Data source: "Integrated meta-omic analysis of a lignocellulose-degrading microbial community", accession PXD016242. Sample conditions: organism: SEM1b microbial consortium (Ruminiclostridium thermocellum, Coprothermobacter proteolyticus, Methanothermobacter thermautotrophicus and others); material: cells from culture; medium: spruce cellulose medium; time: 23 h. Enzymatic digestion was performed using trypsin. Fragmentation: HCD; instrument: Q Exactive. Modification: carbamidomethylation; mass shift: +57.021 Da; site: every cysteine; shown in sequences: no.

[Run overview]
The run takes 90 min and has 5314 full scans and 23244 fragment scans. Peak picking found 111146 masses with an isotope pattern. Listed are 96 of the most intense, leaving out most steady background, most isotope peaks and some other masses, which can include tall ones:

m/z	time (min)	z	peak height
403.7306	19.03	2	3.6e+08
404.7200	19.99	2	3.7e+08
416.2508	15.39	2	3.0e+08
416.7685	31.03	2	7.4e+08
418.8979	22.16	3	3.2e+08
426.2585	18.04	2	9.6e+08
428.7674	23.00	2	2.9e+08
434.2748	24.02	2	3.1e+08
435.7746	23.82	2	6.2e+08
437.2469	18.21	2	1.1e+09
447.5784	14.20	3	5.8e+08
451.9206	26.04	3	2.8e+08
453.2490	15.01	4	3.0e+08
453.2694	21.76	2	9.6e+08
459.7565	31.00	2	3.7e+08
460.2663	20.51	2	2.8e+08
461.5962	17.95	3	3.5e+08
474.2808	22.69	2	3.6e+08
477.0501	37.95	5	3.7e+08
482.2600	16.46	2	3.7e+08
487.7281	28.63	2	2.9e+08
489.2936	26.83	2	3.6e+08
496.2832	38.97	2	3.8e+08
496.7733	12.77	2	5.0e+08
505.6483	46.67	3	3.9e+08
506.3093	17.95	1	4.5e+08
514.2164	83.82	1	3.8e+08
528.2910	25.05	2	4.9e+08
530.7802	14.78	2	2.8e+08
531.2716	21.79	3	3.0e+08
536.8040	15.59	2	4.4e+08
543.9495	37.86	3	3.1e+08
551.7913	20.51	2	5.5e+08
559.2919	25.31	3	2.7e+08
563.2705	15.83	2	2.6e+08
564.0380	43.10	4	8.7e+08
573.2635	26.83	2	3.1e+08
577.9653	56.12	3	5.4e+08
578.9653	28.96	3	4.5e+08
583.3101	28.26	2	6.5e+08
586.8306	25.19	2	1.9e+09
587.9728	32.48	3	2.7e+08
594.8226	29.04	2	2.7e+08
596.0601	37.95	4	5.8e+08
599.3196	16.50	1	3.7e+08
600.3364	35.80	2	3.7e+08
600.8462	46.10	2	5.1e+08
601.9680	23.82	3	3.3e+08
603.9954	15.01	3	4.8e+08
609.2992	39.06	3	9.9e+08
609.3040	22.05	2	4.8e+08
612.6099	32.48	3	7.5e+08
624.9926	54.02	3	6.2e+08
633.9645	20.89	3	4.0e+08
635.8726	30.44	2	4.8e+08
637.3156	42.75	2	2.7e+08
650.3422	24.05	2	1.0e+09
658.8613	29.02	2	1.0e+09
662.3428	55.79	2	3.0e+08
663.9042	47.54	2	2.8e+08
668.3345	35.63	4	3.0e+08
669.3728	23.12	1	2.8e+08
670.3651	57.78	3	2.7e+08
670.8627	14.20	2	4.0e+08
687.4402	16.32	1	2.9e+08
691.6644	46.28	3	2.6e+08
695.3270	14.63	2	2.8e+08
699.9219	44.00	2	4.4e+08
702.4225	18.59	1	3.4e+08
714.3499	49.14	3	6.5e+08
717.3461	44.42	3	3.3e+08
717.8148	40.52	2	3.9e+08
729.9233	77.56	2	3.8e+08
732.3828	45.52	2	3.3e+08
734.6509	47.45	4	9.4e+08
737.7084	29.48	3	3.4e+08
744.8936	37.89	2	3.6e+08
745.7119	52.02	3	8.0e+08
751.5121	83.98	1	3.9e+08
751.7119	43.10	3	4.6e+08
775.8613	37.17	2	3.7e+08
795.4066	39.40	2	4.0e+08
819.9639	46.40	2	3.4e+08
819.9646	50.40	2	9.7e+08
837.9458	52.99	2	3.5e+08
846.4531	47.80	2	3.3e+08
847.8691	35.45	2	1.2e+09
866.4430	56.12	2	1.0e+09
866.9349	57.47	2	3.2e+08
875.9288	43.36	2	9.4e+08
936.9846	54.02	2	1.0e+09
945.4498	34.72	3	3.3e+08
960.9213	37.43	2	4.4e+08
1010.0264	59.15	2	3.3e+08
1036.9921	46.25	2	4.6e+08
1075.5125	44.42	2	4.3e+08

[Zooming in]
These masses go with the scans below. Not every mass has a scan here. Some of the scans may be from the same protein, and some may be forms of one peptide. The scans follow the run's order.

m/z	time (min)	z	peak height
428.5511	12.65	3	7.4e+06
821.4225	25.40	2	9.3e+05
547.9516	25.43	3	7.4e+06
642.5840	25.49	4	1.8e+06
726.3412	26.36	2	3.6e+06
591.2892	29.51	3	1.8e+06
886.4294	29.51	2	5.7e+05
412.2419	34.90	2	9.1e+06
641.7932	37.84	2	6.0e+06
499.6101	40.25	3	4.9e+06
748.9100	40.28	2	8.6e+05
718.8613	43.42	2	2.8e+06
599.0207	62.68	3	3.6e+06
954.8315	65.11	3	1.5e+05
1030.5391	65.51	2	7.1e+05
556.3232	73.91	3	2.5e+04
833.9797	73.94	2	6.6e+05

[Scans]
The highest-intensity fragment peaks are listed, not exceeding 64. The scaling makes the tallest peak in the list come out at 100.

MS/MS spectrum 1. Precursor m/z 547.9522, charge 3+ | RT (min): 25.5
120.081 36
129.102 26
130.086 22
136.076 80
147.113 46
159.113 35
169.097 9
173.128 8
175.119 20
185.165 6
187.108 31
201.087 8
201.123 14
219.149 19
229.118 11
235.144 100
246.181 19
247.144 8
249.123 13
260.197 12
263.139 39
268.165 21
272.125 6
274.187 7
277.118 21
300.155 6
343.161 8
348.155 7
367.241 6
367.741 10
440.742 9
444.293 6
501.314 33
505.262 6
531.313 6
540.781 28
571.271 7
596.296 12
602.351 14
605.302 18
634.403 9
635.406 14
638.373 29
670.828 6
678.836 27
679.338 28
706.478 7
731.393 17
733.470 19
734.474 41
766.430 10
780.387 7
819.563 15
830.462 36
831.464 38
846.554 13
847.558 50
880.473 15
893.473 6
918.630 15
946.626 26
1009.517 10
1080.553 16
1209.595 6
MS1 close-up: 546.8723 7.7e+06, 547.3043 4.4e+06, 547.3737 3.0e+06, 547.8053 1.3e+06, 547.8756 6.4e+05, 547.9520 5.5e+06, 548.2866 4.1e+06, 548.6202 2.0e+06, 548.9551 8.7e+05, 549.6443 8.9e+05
Proposed peptides:
1. VSVFEAENQHGGLVR (0.99)
Source protein: Amine oxidase (Cthe_2149, A3DHC3, Acetivibrio thermocellus)
Peak assignments:
  120.081 F immonium
  159.113 a2
  169.097 b2-H2O
  175.119 y1
  187.108 b2
  268.165 b3-H2O
  274.187 y2
  348.155 int(FEA)
  440.742 y8^2+
  444.293 y4
  501.314 y5
  505.262 y9^2+
  540.781 y10^2+
  571.271 b10^2+
  596.296 y11-H2O^2+
  605.302 y11^2+
  638.373 y6
  678.836 y12^2+
  679.338 y12^2+ iso1
  766.430 y7
  880.473 y8
  1009.517 y9
  1080.553 y10
  1209.595 y11
Further peaks fit a co-eluting peptide: YVVEAAAEIK/2 at m/z 546.80, with y1 147.113, y2 260.197, b2 263.139, y5 531.313, y6 602.351, y7 731.393, y8 830.462

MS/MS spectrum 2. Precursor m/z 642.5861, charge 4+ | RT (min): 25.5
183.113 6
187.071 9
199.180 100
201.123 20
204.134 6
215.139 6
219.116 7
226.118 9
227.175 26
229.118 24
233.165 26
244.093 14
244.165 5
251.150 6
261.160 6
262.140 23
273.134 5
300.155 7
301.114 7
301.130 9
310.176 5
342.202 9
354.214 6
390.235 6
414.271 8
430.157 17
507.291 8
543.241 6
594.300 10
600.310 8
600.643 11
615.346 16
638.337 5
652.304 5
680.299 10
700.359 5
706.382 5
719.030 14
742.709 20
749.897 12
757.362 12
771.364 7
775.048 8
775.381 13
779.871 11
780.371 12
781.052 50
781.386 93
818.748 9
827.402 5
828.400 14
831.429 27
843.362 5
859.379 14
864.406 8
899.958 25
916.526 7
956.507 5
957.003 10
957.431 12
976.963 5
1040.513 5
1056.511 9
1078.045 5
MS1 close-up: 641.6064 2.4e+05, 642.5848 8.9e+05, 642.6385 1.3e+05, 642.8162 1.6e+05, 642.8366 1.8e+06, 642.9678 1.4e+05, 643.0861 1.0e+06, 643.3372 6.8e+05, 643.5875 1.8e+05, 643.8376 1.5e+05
Proposed peptides:
1. IIDAGGEIHYSSPVDRIEPQKDK (0.99)
Source protein: Amine oxidase (Cthe_2149, A3DHC3, Acetivibrio thermocellus)
Peak assignments:
  187.071 int(DA)
  199.180 a2
  201.123 int(ID-CO)
  226.118 int(PQ)
  227.175 b2
  229.118 int(ID)
  244.093 int(DAG)
  251.150 int(IH)
  262.140 y2
  273.134 int(HY-CO)
  300.155 int(IDA)
  301.114 int(DAGG)
  301.130 int(HY)
  342.202 b3
  354.214 int(PQK)
  390.235 y3
  507.291 y8^2+
  600.310 y15^3+
  600.643 y15^3+ iso1
  615.346 y5
  706.382 y12^2+
  719.030 y19^3+
  742.709 y20^3+
  749.897 y13^2+
  781.052 y21^3+
  781.386 y21^3+ iso1
  818.748 y22^3+
  831.429 y14^2+
  899.958 y15^2+
  956.507 y16^2+
  957.003 y16^2+ iso1
  1078.045 y19^2+

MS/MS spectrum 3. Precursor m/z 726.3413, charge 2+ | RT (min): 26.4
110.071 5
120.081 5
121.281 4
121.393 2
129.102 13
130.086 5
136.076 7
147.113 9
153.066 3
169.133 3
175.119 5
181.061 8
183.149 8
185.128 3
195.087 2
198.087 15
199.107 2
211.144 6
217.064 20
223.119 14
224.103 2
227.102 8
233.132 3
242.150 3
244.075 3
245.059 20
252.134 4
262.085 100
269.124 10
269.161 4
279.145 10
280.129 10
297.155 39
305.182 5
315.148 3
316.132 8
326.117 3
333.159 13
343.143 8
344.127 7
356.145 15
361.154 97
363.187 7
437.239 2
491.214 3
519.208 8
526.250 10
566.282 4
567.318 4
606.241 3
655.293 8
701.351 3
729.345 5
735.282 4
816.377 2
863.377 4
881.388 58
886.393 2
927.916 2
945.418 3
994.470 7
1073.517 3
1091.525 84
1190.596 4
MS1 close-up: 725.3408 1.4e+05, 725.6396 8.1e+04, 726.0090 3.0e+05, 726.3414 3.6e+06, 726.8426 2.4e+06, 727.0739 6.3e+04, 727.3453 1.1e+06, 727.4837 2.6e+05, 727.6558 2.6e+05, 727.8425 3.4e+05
Proposed peptides:
1. M(ox)NVPLPEEYSEK (0.99)
Source protein: Amine oxidase (Cthe_2149, A3DHC3, Acetivibrio thermocellus)
Peak assignments:
  129.102 y1-H2O
  130.086 y1-NH3
  136.076 Y immonium
  147.113 y1
  183.149 int(PL-CO)
  198.087 b2-CH4SO
  199.107 int(PE-CO)
  211.144 int(PL)
  227.102 int(PE)
  244.075 b2-H2O
  245.059 b2-NH3
  262.085 b2
  297.155 b3-CH4SO
  333.159 a3
  343.143 b3-H2O
  344.127 b3-NH3
  356.145 int(PEE)
  361.154 b3
  363.187 y3
  437.239 int(PLPE)
  519.208 int(PEEY)
  526.250 y4
  566.282 int(PLPEE)
  606.241 int(PEEYS)
  655.293 y5
  729.345 int(PLPEEY)
  735.282 int(PEEYSE)
  863.377 y7-H2O
  881.388 y7
  994.470 y8
  1073.517 y9-H2O
  1091.525 y9
  1190.596 y10

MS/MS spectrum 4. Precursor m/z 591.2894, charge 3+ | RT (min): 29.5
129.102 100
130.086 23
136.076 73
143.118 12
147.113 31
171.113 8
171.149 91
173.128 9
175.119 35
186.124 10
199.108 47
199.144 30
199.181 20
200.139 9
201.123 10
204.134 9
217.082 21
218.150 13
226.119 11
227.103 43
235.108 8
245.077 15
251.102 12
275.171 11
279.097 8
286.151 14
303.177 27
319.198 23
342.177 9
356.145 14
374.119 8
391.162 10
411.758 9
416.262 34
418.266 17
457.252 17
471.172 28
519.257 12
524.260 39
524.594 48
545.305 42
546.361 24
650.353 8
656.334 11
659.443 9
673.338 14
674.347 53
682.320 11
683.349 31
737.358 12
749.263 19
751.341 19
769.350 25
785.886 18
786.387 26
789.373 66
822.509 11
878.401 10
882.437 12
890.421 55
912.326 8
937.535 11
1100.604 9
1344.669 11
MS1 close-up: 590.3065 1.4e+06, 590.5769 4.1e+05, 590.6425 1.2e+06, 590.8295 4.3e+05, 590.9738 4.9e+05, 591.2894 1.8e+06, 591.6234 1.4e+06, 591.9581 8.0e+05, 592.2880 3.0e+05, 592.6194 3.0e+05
Proposed peptides:
1. KNEFYSLTDEEIQR (0.99)
Source protein: Amine oxidase (Cthe_2149, A3DHC3, Acetivibrio thermocellus)
Peak assignments:
  136.076 Y immonium
  175.119 y1
  226.119 b2-NH3
  286.151 y2-NH3
  303.177 y2
  374.119 int(DEE)
  391.162 int(NEF)
  416.262 y3
  519.257 b4
  545.305 y4
  656.334 y5-H2O
  674.347 y5
  682.320 b5
  751.341 b6-H2O
  769.350 b6
  789.373 y6
  882.437 b7
  890.421 y7
Further peaks fit a co-eluting peptide: VVPEEDYDYIKVTAK/3 at m/z 590.31, with y1 147.113, b2 199.144, y2 218.150, y3 319.198, y4 418.266, y5 546.361, y6 659.443, y7 822.509, y8 937.535, y9 1100.604, y11 1344.669

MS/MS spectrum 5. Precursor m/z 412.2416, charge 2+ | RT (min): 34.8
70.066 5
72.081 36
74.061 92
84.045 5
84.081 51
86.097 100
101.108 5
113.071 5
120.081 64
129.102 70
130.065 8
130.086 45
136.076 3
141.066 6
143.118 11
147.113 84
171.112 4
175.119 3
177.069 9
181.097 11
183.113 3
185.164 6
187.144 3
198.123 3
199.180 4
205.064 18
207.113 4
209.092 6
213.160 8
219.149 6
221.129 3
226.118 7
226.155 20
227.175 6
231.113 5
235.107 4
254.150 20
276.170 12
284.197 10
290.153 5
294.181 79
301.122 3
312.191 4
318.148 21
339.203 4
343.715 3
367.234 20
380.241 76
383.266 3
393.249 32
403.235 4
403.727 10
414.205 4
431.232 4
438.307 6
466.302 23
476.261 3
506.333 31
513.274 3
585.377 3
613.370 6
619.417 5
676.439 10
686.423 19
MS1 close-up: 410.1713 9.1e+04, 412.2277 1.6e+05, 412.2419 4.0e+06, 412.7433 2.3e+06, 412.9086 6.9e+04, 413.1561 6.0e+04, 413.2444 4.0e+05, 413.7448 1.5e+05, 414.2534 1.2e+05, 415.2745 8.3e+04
Proposed peptides:
1. M(ox)GLLVFK (0.99)
Source protein: Amine oxidase (Cthe_2149, A3DHC3, Acetivibrio thermocellus)
Peak assignments:
  72.081 V immonium
  84.081 K-NH3 immonium
  86.097 L/I immonium
  101.108 K immonium
  120.081 F immonium
  129.102 y1-H2O
  130.086 y1-NH3
  141.066 b2-CH4SO
  143.118 int(GL-CO)
  147.113 y1
  171.112 int(GL)
  177.069 a2
  185.164 int(LV-CO)
  199.180 int(LL-CO)
  205.064 b2
  213.160 int(LV)
  227.175 int(LL)
  254.150 b3-CH4SO
  276.170 y2-H2O
  284.197 int(GLL)
  290.153 a3
  294.181 y2
  318.148 b3
  367.234 b4-CH4SO
  380.241 parent-CH4SO^2+
  383.266 int(GLLV)
  393.249 y3
  403.235 parent-H2O^2+
  403.727 parent-NH3^2+
  431.232 b4
  466.302 b5-CH4SO
  506.333 y4
  613.370 b6-CH4SO
  619.417 y5
  676.439 y6

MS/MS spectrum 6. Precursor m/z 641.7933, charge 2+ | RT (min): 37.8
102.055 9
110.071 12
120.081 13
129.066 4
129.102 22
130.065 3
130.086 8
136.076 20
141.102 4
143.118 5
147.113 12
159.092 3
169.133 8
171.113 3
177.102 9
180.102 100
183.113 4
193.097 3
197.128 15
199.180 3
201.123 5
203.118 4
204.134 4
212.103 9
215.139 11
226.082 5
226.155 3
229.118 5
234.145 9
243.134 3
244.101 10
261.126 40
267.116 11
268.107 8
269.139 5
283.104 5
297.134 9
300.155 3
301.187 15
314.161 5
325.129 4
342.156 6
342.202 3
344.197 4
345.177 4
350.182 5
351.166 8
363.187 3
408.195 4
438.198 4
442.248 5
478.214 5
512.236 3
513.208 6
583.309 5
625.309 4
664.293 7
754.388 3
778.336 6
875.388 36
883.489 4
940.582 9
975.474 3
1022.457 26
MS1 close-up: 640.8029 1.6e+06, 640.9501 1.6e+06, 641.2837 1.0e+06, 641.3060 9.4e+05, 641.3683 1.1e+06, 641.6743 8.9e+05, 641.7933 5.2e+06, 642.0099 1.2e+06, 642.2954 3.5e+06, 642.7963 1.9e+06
Proposed peptides:
1. IM(ox)FPNWDESK (0.99)
Source protein: Amine oxidase (Cthe_2149, A3DHC3, Acetivibrio thermocellus)
Peak assignments:
  102.055 E immonium
  120.081 F immonium
  129.102 y1-H2O
  130.086 y1-NH3
  147.113 y1
  159.092 W immonium
  197.128 b2-CH4SO
  234.145 y2
  261.126 b2
  344.197 b3-CH4SO
  345.177 y3-H2O
  363.187 y3
  408.195 b3
  438.198 y7^2+
  478.214 y4
  513.208 int(PNWD)
  664.293 y5
  778.336 y6
  875.388 y7
  1022.457 y8

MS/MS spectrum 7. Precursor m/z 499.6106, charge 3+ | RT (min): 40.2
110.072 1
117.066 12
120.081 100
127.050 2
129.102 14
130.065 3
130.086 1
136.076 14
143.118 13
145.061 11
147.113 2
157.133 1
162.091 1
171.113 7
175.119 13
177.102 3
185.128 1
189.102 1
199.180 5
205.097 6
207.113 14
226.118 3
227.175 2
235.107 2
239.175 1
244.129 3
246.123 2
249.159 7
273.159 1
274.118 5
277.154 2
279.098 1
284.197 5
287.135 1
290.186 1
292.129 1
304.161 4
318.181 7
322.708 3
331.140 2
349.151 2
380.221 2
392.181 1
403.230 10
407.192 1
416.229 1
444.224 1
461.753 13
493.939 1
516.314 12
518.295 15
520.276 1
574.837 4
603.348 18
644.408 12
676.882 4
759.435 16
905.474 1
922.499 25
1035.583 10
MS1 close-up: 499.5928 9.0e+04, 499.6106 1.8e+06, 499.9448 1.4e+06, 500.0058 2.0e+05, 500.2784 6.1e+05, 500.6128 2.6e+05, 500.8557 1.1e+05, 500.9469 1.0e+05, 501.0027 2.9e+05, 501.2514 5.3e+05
Proposed peptides:
1. GSFGIIYDKLVER (0.99)
Source protein: Amine oxidase (Cthe_2149, A3DHC3, Acetivibrio thermocellus)
Peak assignments:
  117.066 a2
  120.081 F immonium
  127.050 b2-H2O
  136.076 Y immonium
  143.118 int(GI-CO)
  145.061 b2
  171.113 int(GI)
  175.119 y1
  177.102 int(FG-CO)
  199.180 int(II-CO)
  205.097 int(FG)
  207.113 int(SF-CO)
  227.175 int(II)
  235.107 int(SF)
  244.129 int(DK)
  249.159 int(IY-CO)
  274.118 b3-H2O
  277.154 int(IY)
  279.098 int(YD)
  284.197 int(GII)
  287.135 y2-NH3
  292.129 b3
  304.161 y2
  318.181 int(FGI)
  322.708 y5^2+
  331.140 b4-H2O
  349.151 b4
  380.221 y6^2+
  392.181 int(IYD)
  403.230 y3
  407.192 int(YDK)
  444.224 b5-H2O
  461.753 y7^2+
  516.314 y4
  518.295 y8^2+
  520.276 int(IYDK)
  574.837 y9^2+
  603.348 y10^2+
  644.408 y5
  676.882 y11^2+
  759.435 y6
  905.474 y7-NH3
  922.499 y7
  1035.583 y8

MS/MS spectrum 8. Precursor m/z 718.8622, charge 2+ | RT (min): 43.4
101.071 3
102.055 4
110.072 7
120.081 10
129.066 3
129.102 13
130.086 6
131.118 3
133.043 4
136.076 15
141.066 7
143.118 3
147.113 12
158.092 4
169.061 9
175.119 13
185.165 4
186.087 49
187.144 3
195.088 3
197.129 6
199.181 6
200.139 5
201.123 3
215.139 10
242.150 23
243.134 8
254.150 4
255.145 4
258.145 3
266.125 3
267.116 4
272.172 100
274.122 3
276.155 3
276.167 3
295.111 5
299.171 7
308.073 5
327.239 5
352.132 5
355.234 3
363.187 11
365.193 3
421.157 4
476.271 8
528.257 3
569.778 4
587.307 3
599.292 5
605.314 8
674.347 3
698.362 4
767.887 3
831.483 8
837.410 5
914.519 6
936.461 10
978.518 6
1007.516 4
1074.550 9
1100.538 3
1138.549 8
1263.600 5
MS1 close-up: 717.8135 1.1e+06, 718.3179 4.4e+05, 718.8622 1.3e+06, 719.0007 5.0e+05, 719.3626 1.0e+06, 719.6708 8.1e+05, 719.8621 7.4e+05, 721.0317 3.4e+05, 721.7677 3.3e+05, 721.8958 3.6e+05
Proposed peptides:
1. ANICM(ox)ILELSEK (0.99)
Source protein: Amine oxidase (Cthe_2149, A3DHC3, Acetivibrio thermocellus)
Peak assignments:
  102.055 E immonium
  129.102 y1-H2O
  130.086 y1-NH3
  133.043 C(cam) immonium
  147.113 y1
  158.092 a2
  169.061 b2-NH3
  186.087 b2
  258.145 y2-H2O
  276.155 y2
  299.171 b3
  363.187 y3
  421.157 int(ICM(ox))
  476.271 y4
  569.778 y9^2+
  587.307 y5-H2O
  605.314 y5
  831.483 y7
  914.519 y8-CH4SO
  978.518 y8
  1074.550 y9-CH4SO
  1138.549 y9

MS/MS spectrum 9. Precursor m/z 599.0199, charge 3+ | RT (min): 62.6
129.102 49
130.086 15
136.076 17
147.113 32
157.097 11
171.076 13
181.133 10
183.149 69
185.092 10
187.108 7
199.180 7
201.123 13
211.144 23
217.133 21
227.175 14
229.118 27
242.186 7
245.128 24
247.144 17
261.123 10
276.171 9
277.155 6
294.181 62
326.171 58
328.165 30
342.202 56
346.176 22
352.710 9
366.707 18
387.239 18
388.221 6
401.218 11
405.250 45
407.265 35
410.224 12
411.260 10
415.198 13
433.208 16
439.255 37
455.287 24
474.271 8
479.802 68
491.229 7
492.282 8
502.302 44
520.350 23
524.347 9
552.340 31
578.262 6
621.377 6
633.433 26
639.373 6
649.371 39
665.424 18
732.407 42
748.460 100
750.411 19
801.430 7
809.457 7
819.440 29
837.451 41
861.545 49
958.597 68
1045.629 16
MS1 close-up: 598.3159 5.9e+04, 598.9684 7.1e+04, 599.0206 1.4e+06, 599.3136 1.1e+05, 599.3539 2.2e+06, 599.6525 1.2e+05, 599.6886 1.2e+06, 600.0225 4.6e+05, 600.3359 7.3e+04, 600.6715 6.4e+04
Proposed peptides:
1. KLYPFTSPIDLLLFK (0.99)
Source protein: Amine oxidase (Cthe_2149, A3DHC3, Acetivibrio thermocellus)
Peak assignments:
  129.102 y1-H2O
  130.086 y1-NH3
  136.076 Y immonium
  147.113 y1
  157.097 int(SP-CO)
  183.149 int(PI-CO)
  185.092 int(SP)
  199.180 int(LL-CO)
  201.123 int(ID-CO)
  211.144 int(PI)
  217.133 int(PF-CO)
  227.175 int(LL)
  229.118 int(ID)
  242.186 b2
  245.128 int(PF)
  261.123 int(YP)
  276.171 y2-H2O
  277.155 y2-NH3
  294.181 y2
  326.171 int(PID)
  328.165 int(PFT-H2O)
  342.202 int(IDL)
  346.176 int(PFT)
  366.707 b6-H2O^2+
  387.239 b3-H2O
  388.221 b3-NH3
  405.250 b3
  407.265 y3
  410.224 b7-H2O^2+
  433.208 int(PFTS)
  439.255 int(PIDL)
  455.287 int(IDLL)
  479.802 y8^2+
  502.302 b4
  520.350 y4
  552.340 int(PIDLL)
  621.377 a5
  633.433 y5
  649.371 b5
  665.424 int(PIDLLL)
  732.407 b6-H2O
  748.460 y6
  809.457 a7
  819.440 b7-H2O
  837.451 b7
  861.545 y7
  958.597 y8
  1045.629 y9

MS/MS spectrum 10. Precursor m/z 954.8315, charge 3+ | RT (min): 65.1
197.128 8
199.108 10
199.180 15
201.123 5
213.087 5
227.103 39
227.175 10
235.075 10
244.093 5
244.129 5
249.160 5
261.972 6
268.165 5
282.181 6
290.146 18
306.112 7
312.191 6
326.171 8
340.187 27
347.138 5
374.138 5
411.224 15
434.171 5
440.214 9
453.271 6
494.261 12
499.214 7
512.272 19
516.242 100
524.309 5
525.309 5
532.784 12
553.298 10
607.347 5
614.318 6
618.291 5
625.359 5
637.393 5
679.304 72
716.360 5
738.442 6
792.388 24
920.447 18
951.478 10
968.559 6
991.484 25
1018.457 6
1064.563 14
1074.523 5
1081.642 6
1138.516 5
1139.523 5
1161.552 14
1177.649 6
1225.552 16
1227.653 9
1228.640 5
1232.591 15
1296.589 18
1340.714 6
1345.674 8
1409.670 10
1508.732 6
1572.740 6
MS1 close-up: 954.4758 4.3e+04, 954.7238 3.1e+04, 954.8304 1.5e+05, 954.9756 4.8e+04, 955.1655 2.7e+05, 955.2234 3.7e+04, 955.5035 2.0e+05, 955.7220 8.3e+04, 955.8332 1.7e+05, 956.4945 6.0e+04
Proposed peptides:
1. ILPEIATPVENLYLASM(ox)AQIYPEDR (0.99)
Source protein: Amine oxidase (Cthe_2149, A3DHC3, Acetivibrio thermocellus)
Peak assignments:
  197.128 int(PV)
  199.108 int(TP)
  199.180 a2
  227.103 int(PE)
  227.175 b2
  235.075 int(SM(ox))
  244.093 int(EN)
  290.146 y2
  306.112 int(ASM(ox))
  326.171 int(PVE)
  340.187 int(LPE)
  347.138 int(M(ox)AQ)
  411.224 int(PEIA)
  434.171 int(SM(ox)AQ)
  440.214 int(PVEN)
  453.271 b4
  499.214 y4-NH3
  512.272 int(PEIAT)
  516.242 y4
  553.298 int(PVENL)
  637.393 b6
  679.304 y5
  716.360 int(PVENLY)
  738.442 b7
  792.388 y6
  920.447 y7
  991.484 y8
  1074.523 y9-CH4SO
  1138.516 y9
  1139.523 y9 iso1
  1161.552 y10-CH4SO
  1177.649 b11
  1225.552 y10
  1232.591 y11-CH4SO
  1296.589 y11
  1345.674 y12-CH4SO
  1409.670 y12
  1508.732 y13-CH4SO
  1572.740 y13

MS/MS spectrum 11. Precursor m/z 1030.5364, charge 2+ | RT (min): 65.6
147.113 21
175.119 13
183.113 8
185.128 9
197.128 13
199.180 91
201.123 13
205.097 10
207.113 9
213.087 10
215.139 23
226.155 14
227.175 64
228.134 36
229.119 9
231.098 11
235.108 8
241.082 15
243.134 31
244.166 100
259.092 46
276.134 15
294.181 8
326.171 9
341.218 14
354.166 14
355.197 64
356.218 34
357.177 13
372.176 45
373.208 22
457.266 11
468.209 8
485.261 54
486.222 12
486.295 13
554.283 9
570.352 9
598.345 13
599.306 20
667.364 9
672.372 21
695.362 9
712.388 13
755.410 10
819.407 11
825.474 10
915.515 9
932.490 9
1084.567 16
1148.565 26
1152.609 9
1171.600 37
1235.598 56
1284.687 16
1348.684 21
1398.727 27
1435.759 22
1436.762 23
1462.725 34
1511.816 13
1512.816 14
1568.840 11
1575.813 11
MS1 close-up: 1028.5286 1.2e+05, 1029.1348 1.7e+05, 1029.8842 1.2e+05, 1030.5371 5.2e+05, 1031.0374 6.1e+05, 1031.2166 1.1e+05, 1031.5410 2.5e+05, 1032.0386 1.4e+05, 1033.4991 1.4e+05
Proposed peptides:
1. LIEELNLSSELM(ox)WLEPK (0.99)
Source protein: Amine oxidase (Cthe_2149, A3DHC3, Acetivibrio thermocellus)
Peak assignments:
  147.113 y1
  183.113 int(LS-H2O)
  199.180 a2
  201.123 int(LS)
  215.139 int(IE-CO)
  226.155 y2-H2O
  227.175 b2
  228.134 int(LN)
  231.098 int(EE-CO)
  241.082 int(EE-H2O)
  243.134 int(IE)
  244.166 y2
  259.092 int(EE)
  341.218 int(LNL)
  354.166 int(IEE-H2O)
  355.197 y3-H2O
  356.218 b3
  357.177 int(ELN)
  372.176 int(IEE)
  373.208 y3
  457.266 a4
  485.261 b4
  486.222 int(EELN)
  486.295 y4
  570.352 a5
  598.345 b5
  672.372 y5
  695.362 b6-NH3
  712.388 b6
  755.410 y6-CH4SO
  819.407 y6
  825.474 b7
  932.490 y7
  1084.567 y9-CH4SO
  1148.565 y9
  1171.600 y10-CH4SO
  1235.598 y10
  1284.687 y11-CH4SO
  1348.684 y11
  1398.727 y12-CH4SO
  1462.725 y12
  1511.816 y13-CH4SO
  1512.816 y13-CH4SO iso1
  1575.813 y13

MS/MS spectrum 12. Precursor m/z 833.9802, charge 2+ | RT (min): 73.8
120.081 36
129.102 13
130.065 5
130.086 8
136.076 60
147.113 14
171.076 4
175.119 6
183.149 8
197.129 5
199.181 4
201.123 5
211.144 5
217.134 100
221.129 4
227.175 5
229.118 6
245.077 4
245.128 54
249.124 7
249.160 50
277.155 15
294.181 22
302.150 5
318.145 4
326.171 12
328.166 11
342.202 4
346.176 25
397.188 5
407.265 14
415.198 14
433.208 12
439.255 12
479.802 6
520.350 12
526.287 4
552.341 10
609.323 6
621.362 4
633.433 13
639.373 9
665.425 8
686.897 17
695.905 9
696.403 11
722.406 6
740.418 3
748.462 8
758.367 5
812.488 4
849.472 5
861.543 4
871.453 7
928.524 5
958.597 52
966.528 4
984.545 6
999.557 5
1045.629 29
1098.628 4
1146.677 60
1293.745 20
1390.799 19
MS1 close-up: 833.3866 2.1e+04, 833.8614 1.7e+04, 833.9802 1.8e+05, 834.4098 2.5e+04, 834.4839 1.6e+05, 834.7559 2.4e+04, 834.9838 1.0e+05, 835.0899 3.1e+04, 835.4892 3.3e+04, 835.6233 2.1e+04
Compared with scan 9, this peptide measures about 128.09 Da lighter. Recurring here: scan 9's y3, y4, y5, y6, y7, y8, y8^2+ and y9. Moved by the same mass: scan 9's b3 to 277.155 (b2 here).
Proposed peptides:
1. LYPFTSPIDLLLFK (0.99)
Source protein: Amine oxidase (Cthe_2149, A3DHC3, Acetivibrio thermocellus)
Peak assignments:
  120.081 F immonium
  129.102 y1-H2O
  130.086 y1-NH3
  136.076 Y immonium
  147.113 y1
  183.149 int(PI-CO)
  199.181 int(LL-CO)
  201.123 int(ID-CO)
  211.144 int(PI)
  217.134 int(PF-CO)
  221.129 int(FT-CO)
  227.175 int(LL)
  229.118 int(ID)
  245.128 int(PF)
  249.124 int(FT)
  249.160 a2
  277.155 b2
  294.181 y2
  326.171 int(PID)
  328.166 int(PFT-H2O)
  342.202 int(IDL)
  346.176 int(PFT)
  407.265 y3
  433.208 int(PFTS)
  439.255 int(PIDL)
  479.802 y8^2+
  520.350 y4
  552.341 int(PIDLL)
  633.433 y5
  665.425 int(PIDLLL)
  686.897 y12-H2O^2+
  695.905 y12^2+
  696.403 y12^2+ iso1
  748.462 y6
  861.543 y7
  958.597 y8
  1045.629 y9
  1146.677 y10
  1293.745 y11
  1390.799 y12

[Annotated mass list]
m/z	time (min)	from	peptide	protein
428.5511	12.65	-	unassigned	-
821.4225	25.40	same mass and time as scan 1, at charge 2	VSVFEAENQHGGLVR	Amine oxidase (A3DHC3)
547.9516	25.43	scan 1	VSVFEAENQHGGLVR	Amine oxidase (A3DHC3)
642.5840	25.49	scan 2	IIDAGGEIHYSSPVDRIEPQKDK	Amine oxidase (A3DHC3)
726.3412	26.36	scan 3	M(ox)NVPLPEEYSEK	Amine oxidase (A3DHC3)
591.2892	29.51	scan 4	KNEFYSLTDEEIQR	Amine oxidase (A3DHC3)
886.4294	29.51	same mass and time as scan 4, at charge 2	KNEFYSLTDEEIQR	Amine oxidase (A3DHC3)
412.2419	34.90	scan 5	M(ox)GLLVFK	Amine oxidase (A3DHC3)
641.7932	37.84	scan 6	IM(ox)FPNWDESK	Amine oxidase (A3DHC3)
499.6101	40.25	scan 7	GSFGIIYDKLVER	Amine oxidase (A3DHC3)
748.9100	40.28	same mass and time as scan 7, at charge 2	GSFGIIYDKLVER	Amine oxidase (A3DHC3)
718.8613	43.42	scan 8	ANICM(ox)ILELSEK	Amine oxidase (A3DHC3)
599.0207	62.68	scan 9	KLYPFTSPIDLLLFK	Amine oxidase (A3DHC3)
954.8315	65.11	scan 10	ILPEIATPVENLYLASM(ox)AQIYPEDR	Amine oxidase (A3DHC3)
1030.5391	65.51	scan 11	LIEELNLSSELM(ox)WLEPK	Amine oxidase (A3DHC3)
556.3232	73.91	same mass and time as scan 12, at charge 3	LYPFTSPIDLLLFK	Amine oxidase (A3DHC3)
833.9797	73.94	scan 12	LYPFTSPIDLLLFK	Amine oxidase (A3DHC3)

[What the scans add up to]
- Scans 1, 2, 3, 4, 5, 6, 7, 8, 9, 10, 11 and 12: 12 peptides of Amine oxidase (Cthe_2149, A3DHC3, Acetivibrio thermocellus). These scans cover residues 26-40, 66-82, 90-104, 114-120, 197-232, 260-271, 279-290, 335-348, 356-365 and 388-412 of its 429 residues.